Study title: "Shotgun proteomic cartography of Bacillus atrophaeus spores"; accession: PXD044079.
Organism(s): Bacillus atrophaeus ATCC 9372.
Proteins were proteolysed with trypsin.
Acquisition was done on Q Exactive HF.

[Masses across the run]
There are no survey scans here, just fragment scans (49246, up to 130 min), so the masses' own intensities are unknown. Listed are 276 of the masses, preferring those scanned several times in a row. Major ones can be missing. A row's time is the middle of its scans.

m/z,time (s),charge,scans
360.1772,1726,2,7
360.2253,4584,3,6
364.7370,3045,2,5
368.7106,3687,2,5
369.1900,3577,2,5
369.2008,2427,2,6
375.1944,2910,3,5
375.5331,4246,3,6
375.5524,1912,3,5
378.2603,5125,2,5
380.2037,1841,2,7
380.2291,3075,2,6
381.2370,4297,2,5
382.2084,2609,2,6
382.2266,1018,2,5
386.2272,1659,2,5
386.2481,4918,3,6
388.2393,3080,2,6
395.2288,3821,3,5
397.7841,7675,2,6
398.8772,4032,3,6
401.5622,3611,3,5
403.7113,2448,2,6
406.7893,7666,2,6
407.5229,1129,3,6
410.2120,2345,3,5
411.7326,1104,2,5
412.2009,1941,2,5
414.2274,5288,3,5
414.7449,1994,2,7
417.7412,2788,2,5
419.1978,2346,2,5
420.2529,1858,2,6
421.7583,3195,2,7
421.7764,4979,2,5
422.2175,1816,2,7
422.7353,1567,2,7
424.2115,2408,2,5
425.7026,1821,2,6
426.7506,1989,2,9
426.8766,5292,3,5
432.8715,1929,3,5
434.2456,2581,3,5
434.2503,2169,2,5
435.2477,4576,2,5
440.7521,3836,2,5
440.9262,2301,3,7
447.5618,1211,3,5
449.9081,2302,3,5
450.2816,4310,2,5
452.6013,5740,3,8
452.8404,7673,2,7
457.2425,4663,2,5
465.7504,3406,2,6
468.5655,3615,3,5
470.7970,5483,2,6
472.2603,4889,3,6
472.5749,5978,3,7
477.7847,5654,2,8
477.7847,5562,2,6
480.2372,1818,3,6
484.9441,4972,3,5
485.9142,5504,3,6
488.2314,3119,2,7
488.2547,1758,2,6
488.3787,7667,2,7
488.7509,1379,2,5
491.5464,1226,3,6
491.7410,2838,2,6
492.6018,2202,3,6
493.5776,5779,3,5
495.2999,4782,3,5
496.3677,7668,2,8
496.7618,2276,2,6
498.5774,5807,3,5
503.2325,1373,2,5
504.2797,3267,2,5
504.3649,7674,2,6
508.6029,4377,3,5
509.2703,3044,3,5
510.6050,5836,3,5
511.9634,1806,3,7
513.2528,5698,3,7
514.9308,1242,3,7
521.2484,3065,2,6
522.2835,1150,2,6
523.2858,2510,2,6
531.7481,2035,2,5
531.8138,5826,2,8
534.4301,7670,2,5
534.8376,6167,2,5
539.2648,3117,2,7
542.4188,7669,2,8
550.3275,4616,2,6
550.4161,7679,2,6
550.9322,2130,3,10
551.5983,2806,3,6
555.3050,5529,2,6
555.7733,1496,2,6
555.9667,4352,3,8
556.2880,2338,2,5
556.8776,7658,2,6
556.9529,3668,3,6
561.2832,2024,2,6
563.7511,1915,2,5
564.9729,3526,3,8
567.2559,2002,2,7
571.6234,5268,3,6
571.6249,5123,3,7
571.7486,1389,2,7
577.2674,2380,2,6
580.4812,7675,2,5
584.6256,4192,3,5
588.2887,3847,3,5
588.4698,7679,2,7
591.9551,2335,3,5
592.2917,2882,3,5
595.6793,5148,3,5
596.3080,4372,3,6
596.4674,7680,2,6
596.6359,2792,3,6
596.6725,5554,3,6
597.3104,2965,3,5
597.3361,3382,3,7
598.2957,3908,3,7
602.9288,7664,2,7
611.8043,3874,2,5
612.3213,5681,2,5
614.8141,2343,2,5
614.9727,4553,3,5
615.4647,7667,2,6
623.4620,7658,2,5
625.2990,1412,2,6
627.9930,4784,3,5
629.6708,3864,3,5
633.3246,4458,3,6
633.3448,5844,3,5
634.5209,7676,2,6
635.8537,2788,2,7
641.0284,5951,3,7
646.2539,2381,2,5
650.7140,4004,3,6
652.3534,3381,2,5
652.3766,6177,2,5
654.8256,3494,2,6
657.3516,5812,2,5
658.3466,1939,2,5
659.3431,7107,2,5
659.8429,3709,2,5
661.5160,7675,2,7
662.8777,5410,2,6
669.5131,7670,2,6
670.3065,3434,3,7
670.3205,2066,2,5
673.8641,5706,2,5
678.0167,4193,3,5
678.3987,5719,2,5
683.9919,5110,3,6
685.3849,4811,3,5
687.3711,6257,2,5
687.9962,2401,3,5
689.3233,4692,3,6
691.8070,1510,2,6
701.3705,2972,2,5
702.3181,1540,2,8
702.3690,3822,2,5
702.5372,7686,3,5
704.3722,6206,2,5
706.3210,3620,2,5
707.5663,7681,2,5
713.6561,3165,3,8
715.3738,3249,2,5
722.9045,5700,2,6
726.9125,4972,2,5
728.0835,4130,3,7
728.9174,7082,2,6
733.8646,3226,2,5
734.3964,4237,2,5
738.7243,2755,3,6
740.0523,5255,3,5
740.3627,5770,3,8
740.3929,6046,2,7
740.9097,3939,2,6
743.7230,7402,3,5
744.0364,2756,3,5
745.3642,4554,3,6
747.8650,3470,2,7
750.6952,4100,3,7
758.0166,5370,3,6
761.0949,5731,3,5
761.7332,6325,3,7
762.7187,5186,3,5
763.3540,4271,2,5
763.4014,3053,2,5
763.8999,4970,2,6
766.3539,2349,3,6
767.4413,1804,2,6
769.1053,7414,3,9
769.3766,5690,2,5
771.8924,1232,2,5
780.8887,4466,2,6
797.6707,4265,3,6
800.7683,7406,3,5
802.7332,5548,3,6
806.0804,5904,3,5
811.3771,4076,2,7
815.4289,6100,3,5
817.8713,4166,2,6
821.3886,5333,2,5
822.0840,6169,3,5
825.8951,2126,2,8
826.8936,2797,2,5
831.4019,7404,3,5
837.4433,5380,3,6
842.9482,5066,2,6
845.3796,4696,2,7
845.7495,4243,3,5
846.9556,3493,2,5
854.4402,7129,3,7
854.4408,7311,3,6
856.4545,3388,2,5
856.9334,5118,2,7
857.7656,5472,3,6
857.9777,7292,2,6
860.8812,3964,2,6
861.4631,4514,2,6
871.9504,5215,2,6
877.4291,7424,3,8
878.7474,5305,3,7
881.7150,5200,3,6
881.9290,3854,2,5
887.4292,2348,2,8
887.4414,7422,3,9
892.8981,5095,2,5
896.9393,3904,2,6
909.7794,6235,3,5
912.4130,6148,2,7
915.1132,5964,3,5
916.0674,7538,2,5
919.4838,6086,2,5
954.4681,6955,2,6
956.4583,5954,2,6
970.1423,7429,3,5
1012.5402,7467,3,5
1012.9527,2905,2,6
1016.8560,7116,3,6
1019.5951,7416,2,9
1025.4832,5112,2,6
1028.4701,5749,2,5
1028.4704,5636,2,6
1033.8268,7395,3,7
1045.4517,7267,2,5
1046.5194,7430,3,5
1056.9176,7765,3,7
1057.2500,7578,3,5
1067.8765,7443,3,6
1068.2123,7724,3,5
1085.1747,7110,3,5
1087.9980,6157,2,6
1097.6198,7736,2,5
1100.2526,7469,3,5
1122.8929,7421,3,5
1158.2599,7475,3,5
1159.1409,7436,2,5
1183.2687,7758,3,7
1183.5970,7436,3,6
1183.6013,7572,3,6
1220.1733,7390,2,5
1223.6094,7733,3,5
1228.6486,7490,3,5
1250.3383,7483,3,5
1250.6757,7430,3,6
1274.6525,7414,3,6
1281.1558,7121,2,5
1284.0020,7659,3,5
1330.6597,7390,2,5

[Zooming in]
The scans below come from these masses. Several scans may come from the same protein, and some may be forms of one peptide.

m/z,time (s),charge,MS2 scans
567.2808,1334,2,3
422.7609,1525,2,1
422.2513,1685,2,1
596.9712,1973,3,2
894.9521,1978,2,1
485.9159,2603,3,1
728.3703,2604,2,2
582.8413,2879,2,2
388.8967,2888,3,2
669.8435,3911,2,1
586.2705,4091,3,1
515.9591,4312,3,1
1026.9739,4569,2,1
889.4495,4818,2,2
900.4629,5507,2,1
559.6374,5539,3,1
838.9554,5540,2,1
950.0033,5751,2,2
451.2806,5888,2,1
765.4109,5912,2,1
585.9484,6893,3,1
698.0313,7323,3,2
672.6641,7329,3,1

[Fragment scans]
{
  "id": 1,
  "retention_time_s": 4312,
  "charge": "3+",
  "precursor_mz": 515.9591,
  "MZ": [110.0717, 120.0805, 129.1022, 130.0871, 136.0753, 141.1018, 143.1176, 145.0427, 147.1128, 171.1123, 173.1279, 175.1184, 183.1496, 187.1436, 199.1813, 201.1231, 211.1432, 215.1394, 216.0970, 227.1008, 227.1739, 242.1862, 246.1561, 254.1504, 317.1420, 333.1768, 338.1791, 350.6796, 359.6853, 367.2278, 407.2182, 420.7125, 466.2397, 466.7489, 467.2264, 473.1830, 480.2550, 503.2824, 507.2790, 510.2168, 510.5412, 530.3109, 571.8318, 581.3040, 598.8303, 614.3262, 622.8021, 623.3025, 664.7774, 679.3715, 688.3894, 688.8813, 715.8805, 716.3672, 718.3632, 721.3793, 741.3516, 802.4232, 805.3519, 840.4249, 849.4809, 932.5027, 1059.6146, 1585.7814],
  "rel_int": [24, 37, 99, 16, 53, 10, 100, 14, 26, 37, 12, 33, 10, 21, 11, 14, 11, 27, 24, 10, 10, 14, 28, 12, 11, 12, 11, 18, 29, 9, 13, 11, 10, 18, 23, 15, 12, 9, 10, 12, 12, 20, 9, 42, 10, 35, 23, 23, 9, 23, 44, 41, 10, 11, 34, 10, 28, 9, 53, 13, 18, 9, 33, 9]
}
Peak annotations: y1+ +K 147.1128, y3+ +GE 333.1768, y5+ +GL 503.2824, y7+ +FA 721.3793, y8+ +K 849.4809, y10+ +PI 1059.6146, y10++ 530.3109, y13++ +TNT 688.3894, b2+ +AV 171.1123, y1-H2O+ 129.1022, y1-NH3+ 130.0871, y11-H2O++ 571.8318, b3-H2O+ 254.1504, b7-H2O+ 679.3715, b12-NH3++ 598.8303, a2+ 143.1176, int TNT 317.1420, imm F 120.0805
Hits:
#1 AVTNTPIKFAGLGEK - 99%
Source protein: Signal recognition particle protein (ffh, A0ABN3Z955)

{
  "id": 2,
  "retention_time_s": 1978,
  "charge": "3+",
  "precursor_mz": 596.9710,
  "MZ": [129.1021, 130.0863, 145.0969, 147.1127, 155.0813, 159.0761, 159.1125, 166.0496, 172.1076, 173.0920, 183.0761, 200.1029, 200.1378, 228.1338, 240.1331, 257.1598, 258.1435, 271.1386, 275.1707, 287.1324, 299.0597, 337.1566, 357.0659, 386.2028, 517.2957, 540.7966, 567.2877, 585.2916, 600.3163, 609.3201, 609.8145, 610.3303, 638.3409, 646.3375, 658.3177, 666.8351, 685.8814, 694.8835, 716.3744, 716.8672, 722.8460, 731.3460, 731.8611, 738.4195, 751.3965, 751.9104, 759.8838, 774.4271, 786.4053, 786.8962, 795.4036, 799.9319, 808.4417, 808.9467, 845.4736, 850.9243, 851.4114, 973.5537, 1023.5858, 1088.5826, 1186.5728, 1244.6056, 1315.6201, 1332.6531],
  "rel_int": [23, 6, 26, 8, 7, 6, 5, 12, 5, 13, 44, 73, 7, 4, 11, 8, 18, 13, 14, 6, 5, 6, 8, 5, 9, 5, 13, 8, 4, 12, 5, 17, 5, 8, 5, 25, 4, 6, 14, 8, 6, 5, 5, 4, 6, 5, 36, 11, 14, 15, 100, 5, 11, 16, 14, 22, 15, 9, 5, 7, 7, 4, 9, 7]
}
Peak annotations: y1+ +K 147.1127, y2+ +Q 275.1707, y4+ +LE 517.2957, y5+ +E 646.3375, y6+ +K 774.4271, y7+ +A 845.4736, y8+ +K 973.5537, y9+ +D 1088.5826, y10++ +E 609.3201, y11+ +D 1332.6531, y11++ 666.8351, y12++ +V 716.3744, y13++ +S 759.8838, y14++ +A 795.4036, b2+ +AQ 200.1029, b3+ +A 271.1386, y1-H2O+ 129.1021, y1-NH3+ 130.0863, y2-H2O+ 257.1598, y2-NH3+ 258.1435, y3-H2O+ 386.2028, y10-H2O++ 600.3163, y11-NH3+ 1315.6201, y11-NH3++ 658.3177, y14-H2O++ 786.4053, y14-NH3++ 786.8962, y15-NH3++ 850.9243, b2-NH3+ 183.0761, a2+ 172.1076, int AS 159.0761, int KA 200.1378, int QAS 287.1324
Hits:
#1 AQASVDEDKAKELEQK - 99%
Source protein: Signal recognition particle protein (ffh, A0ABN3Z955)

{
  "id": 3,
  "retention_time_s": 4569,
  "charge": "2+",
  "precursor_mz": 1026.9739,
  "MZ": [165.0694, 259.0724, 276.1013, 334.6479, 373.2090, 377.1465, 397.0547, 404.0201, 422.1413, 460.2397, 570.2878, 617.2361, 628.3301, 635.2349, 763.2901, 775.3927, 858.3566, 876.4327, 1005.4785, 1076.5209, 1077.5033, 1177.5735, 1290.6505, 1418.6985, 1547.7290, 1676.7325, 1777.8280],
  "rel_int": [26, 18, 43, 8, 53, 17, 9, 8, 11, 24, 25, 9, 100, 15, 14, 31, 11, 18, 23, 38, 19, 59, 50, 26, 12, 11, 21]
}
Peak annotations: y3+ +PEK 373.2090, y4+ +S 460.2397, y6+ +PA 628.3301, y7+ +F 775.3927, y8+ +T 876.4327, y9+ +E 1005.4785, y10+ +A 1076.5209, y11+ +T 1177.5735, y12+ +L 1290.6505, y13+ +Q 1418.6985, y14+ +E 1547.7290, b2+ +M[Oxidation]Q 276.1013, b3+ +T 377.1465, b5+ +EE 635.2349, b6+ +Q 763.2901, b16+ 1777.8280, b2-NH3+ 259.0724, b7-H2O+ 858.3566
Hits:
#1 M[Oxidation]QTEEQLTAETFPASPEK - 99%
Source protein: Cytochrome c oxidase, subunit III (BATR1942_05230, A0ABN3Z823)

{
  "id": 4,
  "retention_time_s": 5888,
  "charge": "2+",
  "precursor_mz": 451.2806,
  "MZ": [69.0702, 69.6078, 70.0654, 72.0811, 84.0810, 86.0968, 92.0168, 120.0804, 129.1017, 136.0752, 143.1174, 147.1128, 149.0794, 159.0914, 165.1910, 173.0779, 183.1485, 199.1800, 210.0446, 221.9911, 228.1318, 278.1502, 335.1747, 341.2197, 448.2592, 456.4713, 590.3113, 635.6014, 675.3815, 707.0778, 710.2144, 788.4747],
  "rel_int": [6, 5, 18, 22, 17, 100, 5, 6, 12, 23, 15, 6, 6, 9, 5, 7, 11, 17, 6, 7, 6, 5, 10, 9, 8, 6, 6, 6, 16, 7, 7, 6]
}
Peak annotations: y1+ +K 147.1128, y2+ +M 278.1502, y3+ +G 335.1747, y4+ +L 448.2592, y6+ +NL 675.3815, y7+ +L 788.4747, b3+ +ILN 341.2197, y1-H2O+ 129.1017, a2+ 199.1800, imm K-NH3 84.0810, imm L/I 86.0968
Hits:
#1 ILNLLGMK - 99%
Source protein: Undecaprenyl-diphosphatase (uppP, A0ABM5M0N4)

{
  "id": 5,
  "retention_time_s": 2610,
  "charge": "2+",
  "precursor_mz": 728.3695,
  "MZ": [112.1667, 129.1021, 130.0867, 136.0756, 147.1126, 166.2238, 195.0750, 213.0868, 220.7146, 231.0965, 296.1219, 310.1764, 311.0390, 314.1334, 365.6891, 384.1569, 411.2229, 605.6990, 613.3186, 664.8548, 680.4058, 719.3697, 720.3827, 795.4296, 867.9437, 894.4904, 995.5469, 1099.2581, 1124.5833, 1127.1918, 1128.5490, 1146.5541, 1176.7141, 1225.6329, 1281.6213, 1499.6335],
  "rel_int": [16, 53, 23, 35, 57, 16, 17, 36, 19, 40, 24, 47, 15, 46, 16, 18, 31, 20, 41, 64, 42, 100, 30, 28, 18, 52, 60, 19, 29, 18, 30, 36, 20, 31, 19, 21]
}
Peak annotations: y1+ +K 147.1126, y2+ +Y 310.1764, y3+ +T 411.2229, y5+ +RI 680.4058, y6+ +D 795.4296, y7+ +V 894.4904, y8+ +T 995.5469, y9+ +E 1124.5833, y10+ +T 1225.6329, y10++ 613.3186, b2+ +ET 231.0965, b10+ 1146.5541, y1-H2O+ 129.1021, y1-NH3+ 130.0867, b2-H2O+ 213.0868, b3-H2O+ 314.1334, b10-H2O+ 1128.5490, prec-H2O++ 719.3697, imm Y 136.0756
Hits:
#1 ETTETVDRITYK - 99%
Source protein: Undecaprenyl-diphosphatase (uppP, A0ABM5M0N4)

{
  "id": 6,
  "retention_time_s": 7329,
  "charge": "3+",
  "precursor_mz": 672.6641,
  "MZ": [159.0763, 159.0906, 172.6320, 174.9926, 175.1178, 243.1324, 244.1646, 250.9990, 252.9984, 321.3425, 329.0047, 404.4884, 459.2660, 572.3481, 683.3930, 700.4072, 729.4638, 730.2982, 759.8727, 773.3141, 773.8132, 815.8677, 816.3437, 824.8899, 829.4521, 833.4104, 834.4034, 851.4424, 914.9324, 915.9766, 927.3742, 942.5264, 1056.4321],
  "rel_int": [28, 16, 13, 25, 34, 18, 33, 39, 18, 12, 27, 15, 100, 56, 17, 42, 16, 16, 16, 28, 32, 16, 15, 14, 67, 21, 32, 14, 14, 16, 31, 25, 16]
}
Peak annotations: y1+ +R 175.1178, y4+ +GQV 459.2660, y5+ +L 572.3481, y6+ +Q 700.4072, y7+ +E 829.4521, y8+ +L 942.5264, b8+ 927.3742, b9-H2O+ 1056.4321, int LE 243.1324
Hits:
#1 TM[Oxidation]SFTLDDFLEQLGQVR - 90%
Source protein: Signal recognition particle protein (ffh, A0ABN3Z955)

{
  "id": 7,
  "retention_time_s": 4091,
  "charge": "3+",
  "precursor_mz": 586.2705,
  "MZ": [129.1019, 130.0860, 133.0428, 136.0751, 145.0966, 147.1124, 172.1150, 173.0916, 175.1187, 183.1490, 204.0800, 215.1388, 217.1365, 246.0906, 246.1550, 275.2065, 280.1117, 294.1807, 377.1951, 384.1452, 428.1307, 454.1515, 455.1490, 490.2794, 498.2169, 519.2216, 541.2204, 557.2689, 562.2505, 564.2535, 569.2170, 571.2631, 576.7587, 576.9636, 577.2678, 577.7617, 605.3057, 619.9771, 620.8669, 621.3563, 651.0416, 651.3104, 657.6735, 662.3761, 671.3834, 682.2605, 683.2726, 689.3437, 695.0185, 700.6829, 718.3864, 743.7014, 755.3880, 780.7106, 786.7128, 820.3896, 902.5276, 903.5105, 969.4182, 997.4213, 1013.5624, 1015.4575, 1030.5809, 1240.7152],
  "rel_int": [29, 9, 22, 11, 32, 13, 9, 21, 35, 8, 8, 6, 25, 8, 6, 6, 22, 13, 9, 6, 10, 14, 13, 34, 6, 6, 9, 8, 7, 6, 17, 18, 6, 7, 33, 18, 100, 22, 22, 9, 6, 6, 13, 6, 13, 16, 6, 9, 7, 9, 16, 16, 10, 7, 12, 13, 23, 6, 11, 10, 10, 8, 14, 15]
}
Peak annotations: none
Hits: none found

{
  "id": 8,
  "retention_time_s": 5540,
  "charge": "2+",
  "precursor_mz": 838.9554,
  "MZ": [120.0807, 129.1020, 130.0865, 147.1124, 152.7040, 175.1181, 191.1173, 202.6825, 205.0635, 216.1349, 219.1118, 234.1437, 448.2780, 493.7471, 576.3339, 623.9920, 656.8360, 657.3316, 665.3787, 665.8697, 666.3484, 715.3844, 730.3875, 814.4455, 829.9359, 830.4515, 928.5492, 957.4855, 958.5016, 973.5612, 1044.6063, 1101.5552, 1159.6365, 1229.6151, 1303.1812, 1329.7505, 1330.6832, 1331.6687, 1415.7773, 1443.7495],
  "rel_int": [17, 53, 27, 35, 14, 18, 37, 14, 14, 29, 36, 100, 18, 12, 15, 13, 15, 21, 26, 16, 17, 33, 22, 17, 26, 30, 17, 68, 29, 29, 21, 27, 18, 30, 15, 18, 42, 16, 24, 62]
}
Peak annotations: y1+ +K 147.1124, y2+ +S 234.1437, y4+ +TI 448.2780, y5+ +Q 576.3339, y8+ +RLQ 973.5612, y10+ +AD 1159.6365, y12+ +GL 1329.7505, y12++ 665.3787, b2+ +AF 219.1118, b10+ 1101.5552, b11+ +Q 1229.6151, b12+ +T 1330.6832, b13+ +I 1443.7495, y1-H2O+ 129.1020, y1-NH3+ 130.0865, y2-H2O+ 216.1349, b12-H2O++ 656.8360, b12-NH3++ 657.3316, a2+ 191.1173, prec-H2O++ 829.9359, prec-NH3++ 830.4515, imm F 120.0807
Hits:
#1 AFEGLADRLQQTISK - 99%
Source protein: Signal recognition particle protein (ffh, A0ABN3Z955)

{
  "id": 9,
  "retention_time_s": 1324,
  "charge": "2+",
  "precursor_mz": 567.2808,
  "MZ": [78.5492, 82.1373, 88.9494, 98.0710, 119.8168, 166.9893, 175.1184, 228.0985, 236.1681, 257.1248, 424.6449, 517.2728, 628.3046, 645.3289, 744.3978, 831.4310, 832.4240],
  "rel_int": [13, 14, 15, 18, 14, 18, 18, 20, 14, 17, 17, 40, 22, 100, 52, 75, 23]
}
Peak annotations: y1+ +R 175.1184, y4+ +EVN 517.2728, y5+ +Q 645.3289, y6+ +V 744.3978, y7+ +S 831.4310, y5-NH3+ 628.3046
Hits:
#1 GSGTSVQEVNR - 99%
Source protein: Signal recognition particle protein (ffh, A0ABN3Z955)

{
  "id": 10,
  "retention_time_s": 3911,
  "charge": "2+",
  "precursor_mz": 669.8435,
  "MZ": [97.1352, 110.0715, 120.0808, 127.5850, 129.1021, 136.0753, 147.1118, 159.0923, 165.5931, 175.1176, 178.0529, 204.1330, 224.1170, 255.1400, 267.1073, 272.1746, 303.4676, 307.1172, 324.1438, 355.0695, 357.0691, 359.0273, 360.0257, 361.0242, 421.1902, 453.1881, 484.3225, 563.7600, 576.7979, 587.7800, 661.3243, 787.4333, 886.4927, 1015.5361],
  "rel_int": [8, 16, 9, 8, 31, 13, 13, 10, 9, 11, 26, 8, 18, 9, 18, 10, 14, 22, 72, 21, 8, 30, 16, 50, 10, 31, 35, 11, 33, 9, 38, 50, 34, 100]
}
Peak annotations: y1+ +R 175.1176, y2+ +P 272.1746, y4+ +VL 484.3225, y7+ +STD 787.4333, y8+ +V 886.4927, y9+ +E 1015.5361, y10++ +H 576.7979, b2+ +WH 324.1438, b3+ +E 453.1881, y2-NH3+ 255.1400, prec-NH3++ 661.3243, int HE 267.1073, imm H 110.0715, imm W 159.0923
Hits:
#1 WHEVSTDVLPR - 99%
Source protein: Hydrolase (BATR1942_05040, A0ABN3ZAX2)

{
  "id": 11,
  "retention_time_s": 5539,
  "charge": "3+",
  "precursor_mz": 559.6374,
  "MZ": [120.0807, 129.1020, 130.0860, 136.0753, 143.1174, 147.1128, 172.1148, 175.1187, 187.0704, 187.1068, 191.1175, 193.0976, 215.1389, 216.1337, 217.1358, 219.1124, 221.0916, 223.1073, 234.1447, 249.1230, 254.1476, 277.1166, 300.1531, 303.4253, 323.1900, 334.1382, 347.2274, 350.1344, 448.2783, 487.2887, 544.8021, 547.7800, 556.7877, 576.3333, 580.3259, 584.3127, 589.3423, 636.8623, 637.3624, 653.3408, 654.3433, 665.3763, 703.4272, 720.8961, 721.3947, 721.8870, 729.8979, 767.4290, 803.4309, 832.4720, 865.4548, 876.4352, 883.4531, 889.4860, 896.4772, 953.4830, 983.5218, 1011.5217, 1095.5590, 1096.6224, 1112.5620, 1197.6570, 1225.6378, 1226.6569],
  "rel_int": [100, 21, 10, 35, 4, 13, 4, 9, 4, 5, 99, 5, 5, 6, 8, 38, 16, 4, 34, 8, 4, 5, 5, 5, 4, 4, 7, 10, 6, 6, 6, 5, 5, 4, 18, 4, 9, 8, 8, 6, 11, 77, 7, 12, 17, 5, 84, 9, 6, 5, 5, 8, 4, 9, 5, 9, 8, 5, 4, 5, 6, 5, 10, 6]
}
The same neutral mass as scan 8, at another charge and at about the same time. Shared peaks include that scan's b2+, y1+, y2+, y4+, y5+ and y12++.
Peak annotations: y1+ +K 147.1128, y2+ +S 234.1447, y3+ +I 347.2274, y4+ +T 448.2783, y5+ +Q 576.3333, y8++ +RLQ 487.2887, y9++ +D 544.8021, y10++ +A 580.3259, y11++ +L 636.8623, y12++ +G 665.3763, y13++ +E 729.8979, y14++ +F 803.4309, b2+ +AF 219.1124, y1-H2O+ 129.1020, y1-NH3+ 130.0860, y2-H2O+ 216.1337, y13-H2O++ 720.8961, a2+ 191.1175, int EG 187.0704, int TI 215.1389, int FE-CO 249.1230, int FE 277.1166, int EGL 300.1531, int FEG 334.1382, imm F 120.0807, y11++ M+1 637.3624, y13-H2O++ M+1 721.3947
Hits:
#1 AFEGLADRLQQTISK - 99%
Source protein: Signal recognition particle protein (ffh, A0ABN3Z955)

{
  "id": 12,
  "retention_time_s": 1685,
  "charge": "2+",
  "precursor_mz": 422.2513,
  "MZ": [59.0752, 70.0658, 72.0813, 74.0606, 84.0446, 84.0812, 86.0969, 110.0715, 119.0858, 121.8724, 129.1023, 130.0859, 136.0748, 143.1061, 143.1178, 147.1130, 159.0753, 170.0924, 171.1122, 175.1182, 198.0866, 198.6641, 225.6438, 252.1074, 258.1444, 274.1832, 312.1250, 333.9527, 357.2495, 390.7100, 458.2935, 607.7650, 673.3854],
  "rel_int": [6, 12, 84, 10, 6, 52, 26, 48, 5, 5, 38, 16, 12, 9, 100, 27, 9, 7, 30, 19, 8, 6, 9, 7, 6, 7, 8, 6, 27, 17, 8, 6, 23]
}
Against scan 1, the neutral mass is about 702.37 Da lighter. Recurring here: scan 1's b2+ and y1+. Moved by the same mass: scan 1's y10+ to 357.2495 (y3+ here).
Peak annotations: y1+ +K 147.1130, y3+ +PI 357.2495, y4+ +T 458.2935, y6+ +TN 673.3854, b2+ +AV 171.1122, y1-H2O+ 129.1023, y1-NH3+ 130.0859, a2+ 143.1178, imm P 70.0658, imm V 72.0813, imm T 74.0606, imm K-NH3 84.0812, imm L/I 86.0969
Hits:
#1 AVTNTPIK - 98%
Source protein: Signal recognition particle protein (ffh, A0ABN3Z955)

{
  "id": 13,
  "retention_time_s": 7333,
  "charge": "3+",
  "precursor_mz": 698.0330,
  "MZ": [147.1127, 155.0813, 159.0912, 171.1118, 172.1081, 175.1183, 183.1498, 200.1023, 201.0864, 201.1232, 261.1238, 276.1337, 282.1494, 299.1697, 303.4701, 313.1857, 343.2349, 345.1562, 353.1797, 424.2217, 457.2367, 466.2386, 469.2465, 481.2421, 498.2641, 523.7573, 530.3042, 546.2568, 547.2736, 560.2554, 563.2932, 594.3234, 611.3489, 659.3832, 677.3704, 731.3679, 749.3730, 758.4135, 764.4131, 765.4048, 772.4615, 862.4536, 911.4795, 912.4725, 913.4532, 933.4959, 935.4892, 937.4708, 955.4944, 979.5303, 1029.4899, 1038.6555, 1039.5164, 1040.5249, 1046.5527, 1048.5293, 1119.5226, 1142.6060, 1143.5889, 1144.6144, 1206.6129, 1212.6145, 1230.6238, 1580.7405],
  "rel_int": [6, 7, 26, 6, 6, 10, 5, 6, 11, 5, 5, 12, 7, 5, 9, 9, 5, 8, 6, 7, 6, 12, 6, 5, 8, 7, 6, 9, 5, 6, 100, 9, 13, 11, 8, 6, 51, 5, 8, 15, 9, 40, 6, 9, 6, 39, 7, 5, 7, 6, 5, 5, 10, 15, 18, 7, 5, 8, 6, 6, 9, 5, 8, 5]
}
Peak annotations: y1+ +R 175.1183, y4+ +GFS 466.2386, y5+ +P 563.2932, y5++ 282.1494, y6+ +W 749.3730, y7+ +L 862.4536, y8+ +A 933.4959, y10+ +C[Carbamidomethyl]L 1206.6129, b2+ +QA 200.1023, b3+ +I 313.1857, b6+ +GAG 498.2641, b7+ +L 611.3489, b8+ +F 758.4135, b12+ 1230.6238, b4-NH3+ 353.1797, b5-NH3+ 424.2217, b6-NH3+ 481.2421, b7-NH3+ 594.3234, b12-H2O+ 1212.6145, a2+ 172.1081, int PG 155.0813, int IG 171.1118, int FQ 276.1337, int IGAG 299.1697, int C[Carbamidomethyl]LA 345.1562, imm W 159.0912
Hits:
#1 QAIGAGLFQC[Carbamidomethyl]LALWPGFSR - 99%
Source protein: Undecaprenyl-diphosphatase (uppP, A0ABM5M0N4)

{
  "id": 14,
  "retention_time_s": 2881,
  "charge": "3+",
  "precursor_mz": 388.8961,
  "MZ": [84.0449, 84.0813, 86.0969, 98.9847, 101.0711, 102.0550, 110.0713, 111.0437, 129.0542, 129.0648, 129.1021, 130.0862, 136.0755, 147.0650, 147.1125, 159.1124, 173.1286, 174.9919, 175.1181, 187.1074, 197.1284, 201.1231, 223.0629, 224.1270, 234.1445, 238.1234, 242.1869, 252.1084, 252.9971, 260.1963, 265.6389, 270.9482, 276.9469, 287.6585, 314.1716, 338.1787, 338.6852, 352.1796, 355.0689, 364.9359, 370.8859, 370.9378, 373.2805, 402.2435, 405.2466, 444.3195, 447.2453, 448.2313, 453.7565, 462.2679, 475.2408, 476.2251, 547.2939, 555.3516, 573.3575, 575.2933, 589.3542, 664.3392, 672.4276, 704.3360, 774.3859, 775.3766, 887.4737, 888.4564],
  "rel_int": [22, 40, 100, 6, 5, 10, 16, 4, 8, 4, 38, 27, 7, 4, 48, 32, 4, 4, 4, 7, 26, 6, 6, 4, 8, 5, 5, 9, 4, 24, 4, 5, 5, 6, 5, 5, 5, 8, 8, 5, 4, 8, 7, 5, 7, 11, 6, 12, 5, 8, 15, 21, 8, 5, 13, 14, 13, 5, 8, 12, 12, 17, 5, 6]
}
Peak annotations: y1+ +K 147.1125, y2+ +I 260.1963, y3+ +I 373.2805, y4+ +A 444.3195, y5+ +E 573.3575, y6+ +V 672.4276, y7++ +H 405.2466, y8++ +N 462.2679, y1-H2O+ 129.1021, y1-NH3+ 130.0862, y2-H2O+ 242.1869, y5-H2O+ 555.3516, y8-NH3++ 453.7565, b3-H2O+ 338.1787, b4-H2O+ 475.2408, b4-NH3+ 476.2251, b4-H2O++ 238.1234, b5-NH3+ 575.2933, b5-H2O++ 287.6585, b6-NH3+ 704.3360, b6-H2O++ 352.1796, b7-H2O+ 774.3859, b7-NH3+ 775.3766, b8-H2O+ 887.4737, b8-NH3+ 888.4564, a1+ 101.0711, int NH 252.1084, int EAI 314.1716, imm E-H2O 84.0449, imm K-NH3 84.0813, imm L/I 86.0969, imm E 102.0550, imm H 110.0713
Hits:
#1 QLNHVEAIIK - 99%
Source protein: Signal recognition particle protein (ffh, A0ABN3Z955)

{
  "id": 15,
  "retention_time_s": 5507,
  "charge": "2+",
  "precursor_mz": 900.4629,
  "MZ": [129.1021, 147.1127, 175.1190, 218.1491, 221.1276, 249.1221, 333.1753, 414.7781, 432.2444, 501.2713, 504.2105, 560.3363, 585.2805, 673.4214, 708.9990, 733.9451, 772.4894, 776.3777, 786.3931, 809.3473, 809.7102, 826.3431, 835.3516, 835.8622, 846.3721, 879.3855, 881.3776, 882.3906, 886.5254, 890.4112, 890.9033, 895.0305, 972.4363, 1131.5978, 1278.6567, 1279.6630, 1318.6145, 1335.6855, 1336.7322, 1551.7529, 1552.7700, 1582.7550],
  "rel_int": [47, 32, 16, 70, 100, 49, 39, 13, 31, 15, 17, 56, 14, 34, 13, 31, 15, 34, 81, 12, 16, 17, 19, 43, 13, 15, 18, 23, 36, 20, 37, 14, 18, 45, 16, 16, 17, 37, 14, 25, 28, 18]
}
Peak annotations: none
Hits: not identified

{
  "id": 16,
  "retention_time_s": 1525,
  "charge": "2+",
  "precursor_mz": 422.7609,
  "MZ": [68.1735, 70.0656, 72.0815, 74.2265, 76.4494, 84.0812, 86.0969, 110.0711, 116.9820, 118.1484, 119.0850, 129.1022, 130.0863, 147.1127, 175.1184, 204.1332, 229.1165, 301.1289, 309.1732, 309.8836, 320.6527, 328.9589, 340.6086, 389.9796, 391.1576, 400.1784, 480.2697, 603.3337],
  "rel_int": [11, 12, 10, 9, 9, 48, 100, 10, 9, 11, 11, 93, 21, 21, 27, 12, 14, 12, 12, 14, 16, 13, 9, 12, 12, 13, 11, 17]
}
Peak annotations: none
Hits: unknown

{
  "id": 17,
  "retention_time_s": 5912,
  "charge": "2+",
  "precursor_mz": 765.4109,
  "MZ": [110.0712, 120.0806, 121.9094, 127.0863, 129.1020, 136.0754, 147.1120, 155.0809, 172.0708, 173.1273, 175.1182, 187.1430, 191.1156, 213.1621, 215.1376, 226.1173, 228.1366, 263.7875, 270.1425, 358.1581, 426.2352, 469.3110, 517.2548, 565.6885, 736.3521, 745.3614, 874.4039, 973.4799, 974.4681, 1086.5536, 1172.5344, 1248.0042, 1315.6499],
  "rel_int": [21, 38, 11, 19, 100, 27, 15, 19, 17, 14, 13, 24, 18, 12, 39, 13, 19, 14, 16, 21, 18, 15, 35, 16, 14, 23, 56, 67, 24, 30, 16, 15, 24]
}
Peak annotations: none
Hits: no reliable match

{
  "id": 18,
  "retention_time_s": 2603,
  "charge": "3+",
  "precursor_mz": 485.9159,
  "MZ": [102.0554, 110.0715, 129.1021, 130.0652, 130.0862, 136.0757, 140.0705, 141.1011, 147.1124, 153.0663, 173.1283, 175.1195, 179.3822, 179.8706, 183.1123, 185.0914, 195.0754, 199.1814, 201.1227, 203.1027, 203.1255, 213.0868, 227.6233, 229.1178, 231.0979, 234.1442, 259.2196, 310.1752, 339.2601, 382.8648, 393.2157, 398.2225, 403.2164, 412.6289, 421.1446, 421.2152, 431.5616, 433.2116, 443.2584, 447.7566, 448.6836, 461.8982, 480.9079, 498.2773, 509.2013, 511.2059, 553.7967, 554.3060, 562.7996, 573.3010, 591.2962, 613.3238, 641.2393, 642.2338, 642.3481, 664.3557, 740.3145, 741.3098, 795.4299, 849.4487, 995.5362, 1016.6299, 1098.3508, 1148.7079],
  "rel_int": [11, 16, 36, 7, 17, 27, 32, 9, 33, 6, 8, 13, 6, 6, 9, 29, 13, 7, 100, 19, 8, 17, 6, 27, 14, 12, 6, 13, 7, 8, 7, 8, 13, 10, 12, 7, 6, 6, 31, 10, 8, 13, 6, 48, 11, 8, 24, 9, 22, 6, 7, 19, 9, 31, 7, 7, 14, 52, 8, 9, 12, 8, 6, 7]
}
Same neutral mass as scan 5, in a different charge state and at about the same time. Recurring here: that scan's b2+, y1+, y2+, y6+, y8+ and y10++.
Peak annotations: y1+ +K 147.1124, y2+ +Y 310.1752, y6+ 795.4299, y6++ 398.2225, y7++ +V 447.7566, y8+ +T 995.5362, y8++ 498.2773, y9++ +E 562.7996, y10++ +T 613.3238, b2+ +ET 231.0979, y1-H2O+ 129.1021, y1-NH3+ 130.0862, y3-H2O+ 393.2157, y9-H2O++ 553.7967, b2-H2O+ 213.0868, a1+ 102.0554, a2+ 203.1027, imm Y 136.0757
Hits:
#1 ETTETVDRITYK - 99%
Source protein: Undecaprenyl-diphosphatase (uppP, A0ABM5M0N4)

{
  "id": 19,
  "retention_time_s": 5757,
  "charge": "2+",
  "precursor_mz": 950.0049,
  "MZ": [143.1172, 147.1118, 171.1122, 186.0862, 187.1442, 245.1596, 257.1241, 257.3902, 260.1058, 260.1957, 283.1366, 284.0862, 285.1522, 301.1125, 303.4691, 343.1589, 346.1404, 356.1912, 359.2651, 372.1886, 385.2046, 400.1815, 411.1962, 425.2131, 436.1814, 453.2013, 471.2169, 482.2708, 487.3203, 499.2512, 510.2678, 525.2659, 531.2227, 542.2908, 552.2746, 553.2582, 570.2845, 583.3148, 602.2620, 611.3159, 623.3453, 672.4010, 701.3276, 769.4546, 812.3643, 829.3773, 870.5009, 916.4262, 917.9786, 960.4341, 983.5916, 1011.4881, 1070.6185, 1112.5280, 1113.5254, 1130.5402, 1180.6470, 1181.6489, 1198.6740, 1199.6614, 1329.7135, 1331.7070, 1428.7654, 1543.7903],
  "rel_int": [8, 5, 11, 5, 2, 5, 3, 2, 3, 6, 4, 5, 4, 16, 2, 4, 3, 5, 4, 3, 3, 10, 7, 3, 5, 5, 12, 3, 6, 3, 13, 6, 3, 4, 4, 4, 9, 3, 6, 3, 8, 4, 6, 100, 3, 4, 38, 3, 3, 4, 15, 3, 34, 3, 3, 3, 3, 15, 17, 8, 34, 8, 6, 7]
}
Peak annotations: y1+ +K 147.1118, y2+ +I 260.1957, y3+ +V 359.2651, y4+ +Q 487.3203, y6+ +GQ 672.4010, y7+ +P 769.4546, y8+ +T 870.5009, y9+ +L 983.5916, y10+ +S 1070.6185, y11+ +Q 1198.6740, y12+ +M 1329.7135, y13+ +V 1428.7654, y14+ +D 1543.7903, b2+ +AV 171.1122, b4+ +GQ 356.1912, b5+ +D 471.2169, b6+ +V 570.2845, b7+ +M 701.3276, b8+ +Q 829.3773, b9+ +S 916.4262, b11+ +LT 1130.5402, y11-H2O+ 1180.6470, y11-NH3+ 1181.6489, b5-H2O+ 453.2013, b6-H2O+ 552.2746, b6-NH3+ 553.2582, b8-NH3+ 812.3643, b10-H2O+ 1011.4881, b11-H2O+ 1112.5280, b11-NH3+ 1113.5254, a2+ 143.1172, a6+ 542.2908, int GQ 186.0862, int QQ 257.1241, int MQ 260.1058, int PGQ 283.1366, int VGQ 285.1522, int GQD 301.1125, int QDV 343.1589, int DVM 346.1404, int VGQD 400.1815, int PGQQ 411.1962, int PGQQV 510.2678, int PGQQVI 623.3453
Hits:
#1 AVGQDVMQSLTPGQQVIK - 99%
Source protein: Signal recognition particle protein (ffh, A0ABN3Z955)

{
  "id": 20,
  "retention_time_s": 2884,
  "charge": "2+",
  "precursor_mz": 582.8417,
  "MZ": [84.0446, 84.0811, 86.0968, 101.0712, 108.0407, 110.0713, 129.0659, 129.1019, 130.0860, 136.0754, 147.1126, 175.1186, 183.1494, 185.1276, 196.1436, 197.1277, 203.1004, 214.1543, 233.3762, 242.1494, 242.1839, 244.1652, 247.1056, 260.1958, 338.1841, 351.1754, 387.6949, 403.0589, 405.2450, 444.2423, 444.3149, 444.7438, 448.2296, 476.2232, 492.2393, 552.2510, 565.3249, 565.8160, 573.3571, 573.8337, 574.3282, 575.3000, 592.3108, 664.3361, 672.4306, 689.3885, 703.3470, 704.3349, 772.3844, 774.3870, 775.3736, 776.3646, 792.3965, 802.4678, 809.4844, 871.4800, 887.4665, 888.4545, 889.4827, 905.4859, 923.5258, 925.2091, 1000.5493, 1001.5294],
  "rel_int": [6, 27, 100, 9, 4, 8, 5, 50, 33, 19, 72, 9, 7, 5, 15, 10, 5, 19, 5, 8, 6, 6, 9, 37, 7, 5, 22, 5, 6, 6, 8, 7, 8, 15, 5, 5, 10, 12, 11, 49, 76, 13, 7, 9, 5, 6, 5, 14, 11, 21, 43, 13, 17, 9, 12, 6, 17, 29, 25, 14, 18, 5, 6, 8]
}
Same neutral mass as scan 14, in a different charge state and at about the same time. Shared peaks include scan 14's y1+, y2+, y4+, y5+, y6+ and y7++.
Peak annotations: y1+ +K 147.1126, y2+ +I 260.1958, y4+ +AI 444.3149, y5+ +E 573.3571, y6+ +V 672.4306, y7+ +H 809.4844, y7++ 405.2450, y8+ +N 923.5258, b2+ +QL 242.1494, b5+ +NHV 592.3108, b7+ +EA 792.3965, b8+ +I 905.4859, y1-H2O+ 129.1019, y1-NH3+ 130.0860, y2-H2O+ 242.1839, b3-H2O+ 338.1841, b4-NH3+ 476.2232, b6-H2O+ 703.3470, b6-NH3+ 704.3349, b7-H2O+ 774.3870, b7-NH3+ 775.3736, b7-H2O++ 387.6949, b8-H2O+ 887.4665, b8-NH3+ 888.4545, b8-H2O++ 444.2423, b9-H2O+ 1000.5493, b9-NH3+ 1001.5294, a1+ 101.0712, a2+ 214.1543, prec-H2O++ 573.8337, prec-NH3++ 574.3282, int AI 185.1276, int NHV 351.1754, imm E-H2O 84.0446, imm K-NH3 84.0811, imm L/I 86.0968, imm H 110.0713
Hits:
#1 QLNHVEAIIK - 99%
Source protein: Signal recognition particle protein (ffh, A0ABN3Z955)

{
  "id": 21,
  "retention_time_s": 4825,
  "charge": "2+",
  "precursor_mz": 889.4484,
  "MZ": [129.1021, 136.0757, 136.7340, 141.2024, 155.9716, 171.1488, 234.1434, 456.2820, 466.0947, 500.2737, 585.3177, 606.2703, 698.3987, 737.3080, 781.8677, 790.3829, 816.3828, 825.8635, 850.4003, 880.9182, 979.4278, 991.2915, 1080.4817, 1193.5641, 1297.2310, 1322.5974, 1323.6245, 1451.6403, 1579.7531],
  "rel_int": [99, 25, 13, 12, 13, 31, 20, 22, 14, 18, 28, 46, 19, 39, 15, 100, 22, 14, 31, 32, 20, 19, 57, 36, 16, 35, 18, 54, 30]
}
Peak annotations: y2+ +SK 234.1434, y6+ 606.2703, y7+ +M 737.3080, y8+ +L 850.4003, y9+ +E 979.4278, y10+ +T 1080.4817, y11+ +L 1193.5641, y12+ +E 1322.5974, y13+ +E 1451.6403, y14+ +K 1579.7531, y14++ 790.3829, b4+ 456.2820, b5+ +E 585.3177, b6+ +L 698.3987, b15++ 816.3828, y1-H2O+ 129.1021, y14-NH3++ 781.8677, a2+ 171.1488, prec-NH3++ 880.9182
Hits:
#1 VVKEELTELMGGEESK - 99%
Source protein: Signal recognition particle protein (ffh, A0ABN3Z955)

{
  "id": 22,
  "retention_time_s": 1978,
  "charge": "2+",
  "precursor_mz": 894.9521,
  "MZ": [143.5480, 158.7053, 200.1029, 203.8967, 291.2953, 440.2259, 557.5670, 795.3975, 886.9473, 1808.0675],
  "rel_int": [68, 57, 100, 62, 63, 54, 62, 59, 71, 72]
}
Peak annotations: y14++ 795.3975, b2+ +AQ 200.1029
Hits:
#1 AQASVDEDKAKELEQK - 60%
#2 other - 40%
Source protein: Signal recognition particle protein (ffh, A0ABN3Z955), if the peptide is right

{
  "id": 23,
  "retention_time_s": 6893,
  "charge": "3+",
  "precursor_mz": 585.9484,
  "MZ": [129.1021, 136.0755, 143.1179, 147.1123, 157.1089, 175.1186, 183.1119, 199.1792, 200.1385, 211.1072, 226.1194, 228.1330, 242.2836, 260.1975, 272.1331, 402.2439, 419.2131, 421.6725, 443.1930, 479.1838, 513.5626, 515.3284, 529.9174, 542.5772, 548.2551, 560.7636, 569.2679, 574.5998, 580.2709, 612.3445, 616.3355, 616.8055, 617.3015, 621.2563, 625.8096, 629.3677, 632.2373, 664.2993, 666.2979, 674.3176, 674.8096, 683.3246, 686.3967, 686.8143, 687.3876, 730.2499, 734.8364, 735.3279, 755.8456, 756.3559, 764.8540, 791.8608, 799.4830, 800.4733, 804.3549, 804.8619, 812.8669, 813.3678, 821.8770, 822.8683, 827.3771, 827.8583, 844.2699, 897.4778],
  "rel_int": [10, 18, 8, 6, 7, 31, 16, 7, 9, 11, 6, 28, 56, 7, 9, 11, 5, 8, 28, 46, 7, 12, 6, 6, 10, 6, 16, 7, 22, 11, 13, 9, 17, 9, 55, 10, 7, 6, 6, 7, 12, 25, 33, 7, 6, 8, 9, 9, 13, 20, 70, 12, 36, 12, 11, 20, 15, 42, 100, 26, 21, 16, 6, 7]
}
Peak annotations: none
Hits: no confident match

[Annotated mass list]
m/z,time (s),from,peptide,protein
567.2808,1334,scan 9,GSGTSVQEVNR,ffh
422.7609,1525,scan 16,unassigned,-
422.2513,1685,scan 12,AVTNTPIK,ffh
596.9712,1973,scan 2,AQASVDEDKAKELEQK,ffh
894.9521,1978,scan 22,AQASVDEDKAKELEQK (uncertain),"ffh, if the peptide is right"
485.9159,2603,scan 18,ETTETVDRITYK,uppP
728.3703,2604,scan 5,ETTETVDRITYK,uppP
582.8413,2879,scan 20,QLNHVEAIIK,ffh
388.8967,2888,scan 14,QLNHVEAIIK,ffh
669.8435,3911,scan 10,WHEVSTDVLPR,Hydrolase (A0ABN3ZAX2)
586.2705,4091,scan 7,unassigned,-
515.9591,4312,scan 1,AVTNTPIKFAGLGEK,ffh
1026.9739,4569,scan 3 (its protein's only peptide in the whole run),M[Oxidation]QTEEQLTAETFPASPEK,"Cytochrome c oxidase, subunit III (A0ABN3Z823) (rests on one peptide)"
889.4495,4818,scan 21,VVKEELTELMGGEESK,ffh
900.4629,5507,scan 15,unassigned,-
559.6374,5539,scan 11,AFEGLADRLQQTISK,ffh
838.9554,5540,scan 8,AFEGLADRLQQTISK,ffh
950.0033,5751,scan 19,AVGQDVMQSLTPGQQVIK,ffh
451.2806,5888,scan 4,ILNLLGMK,uppP
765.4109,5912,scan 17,unassigned,-
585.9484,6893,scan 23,unassigned,-
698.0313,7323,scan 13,QAIGAGLFQC[Carbamidomethyl]LALWPGFSR,uppP
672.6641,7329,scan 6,TM[Oxidation]SFTLDDFLEQLGQVR,ffh

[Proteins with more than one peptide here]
- Scans 1, 2, 6, 8, 9, 11, 12, 14, 19, 20 and 21: 9 peptides of Signal recognition particle protein (ffh, A0ABN3Z955). These scans cover residues 2-16, 60-93, 265-279, 308-323, 326-342, 372-381 and 405-415 of its 446 residues. Scan 22 may belong here too.
- Scans 4, 5, 13 and 18: 3 peptides of Undecaprenyl-diphosphatase (uppP, A0ABM5M0N4). These scans cover residues 72-79 and 147-177 of its 276 residues.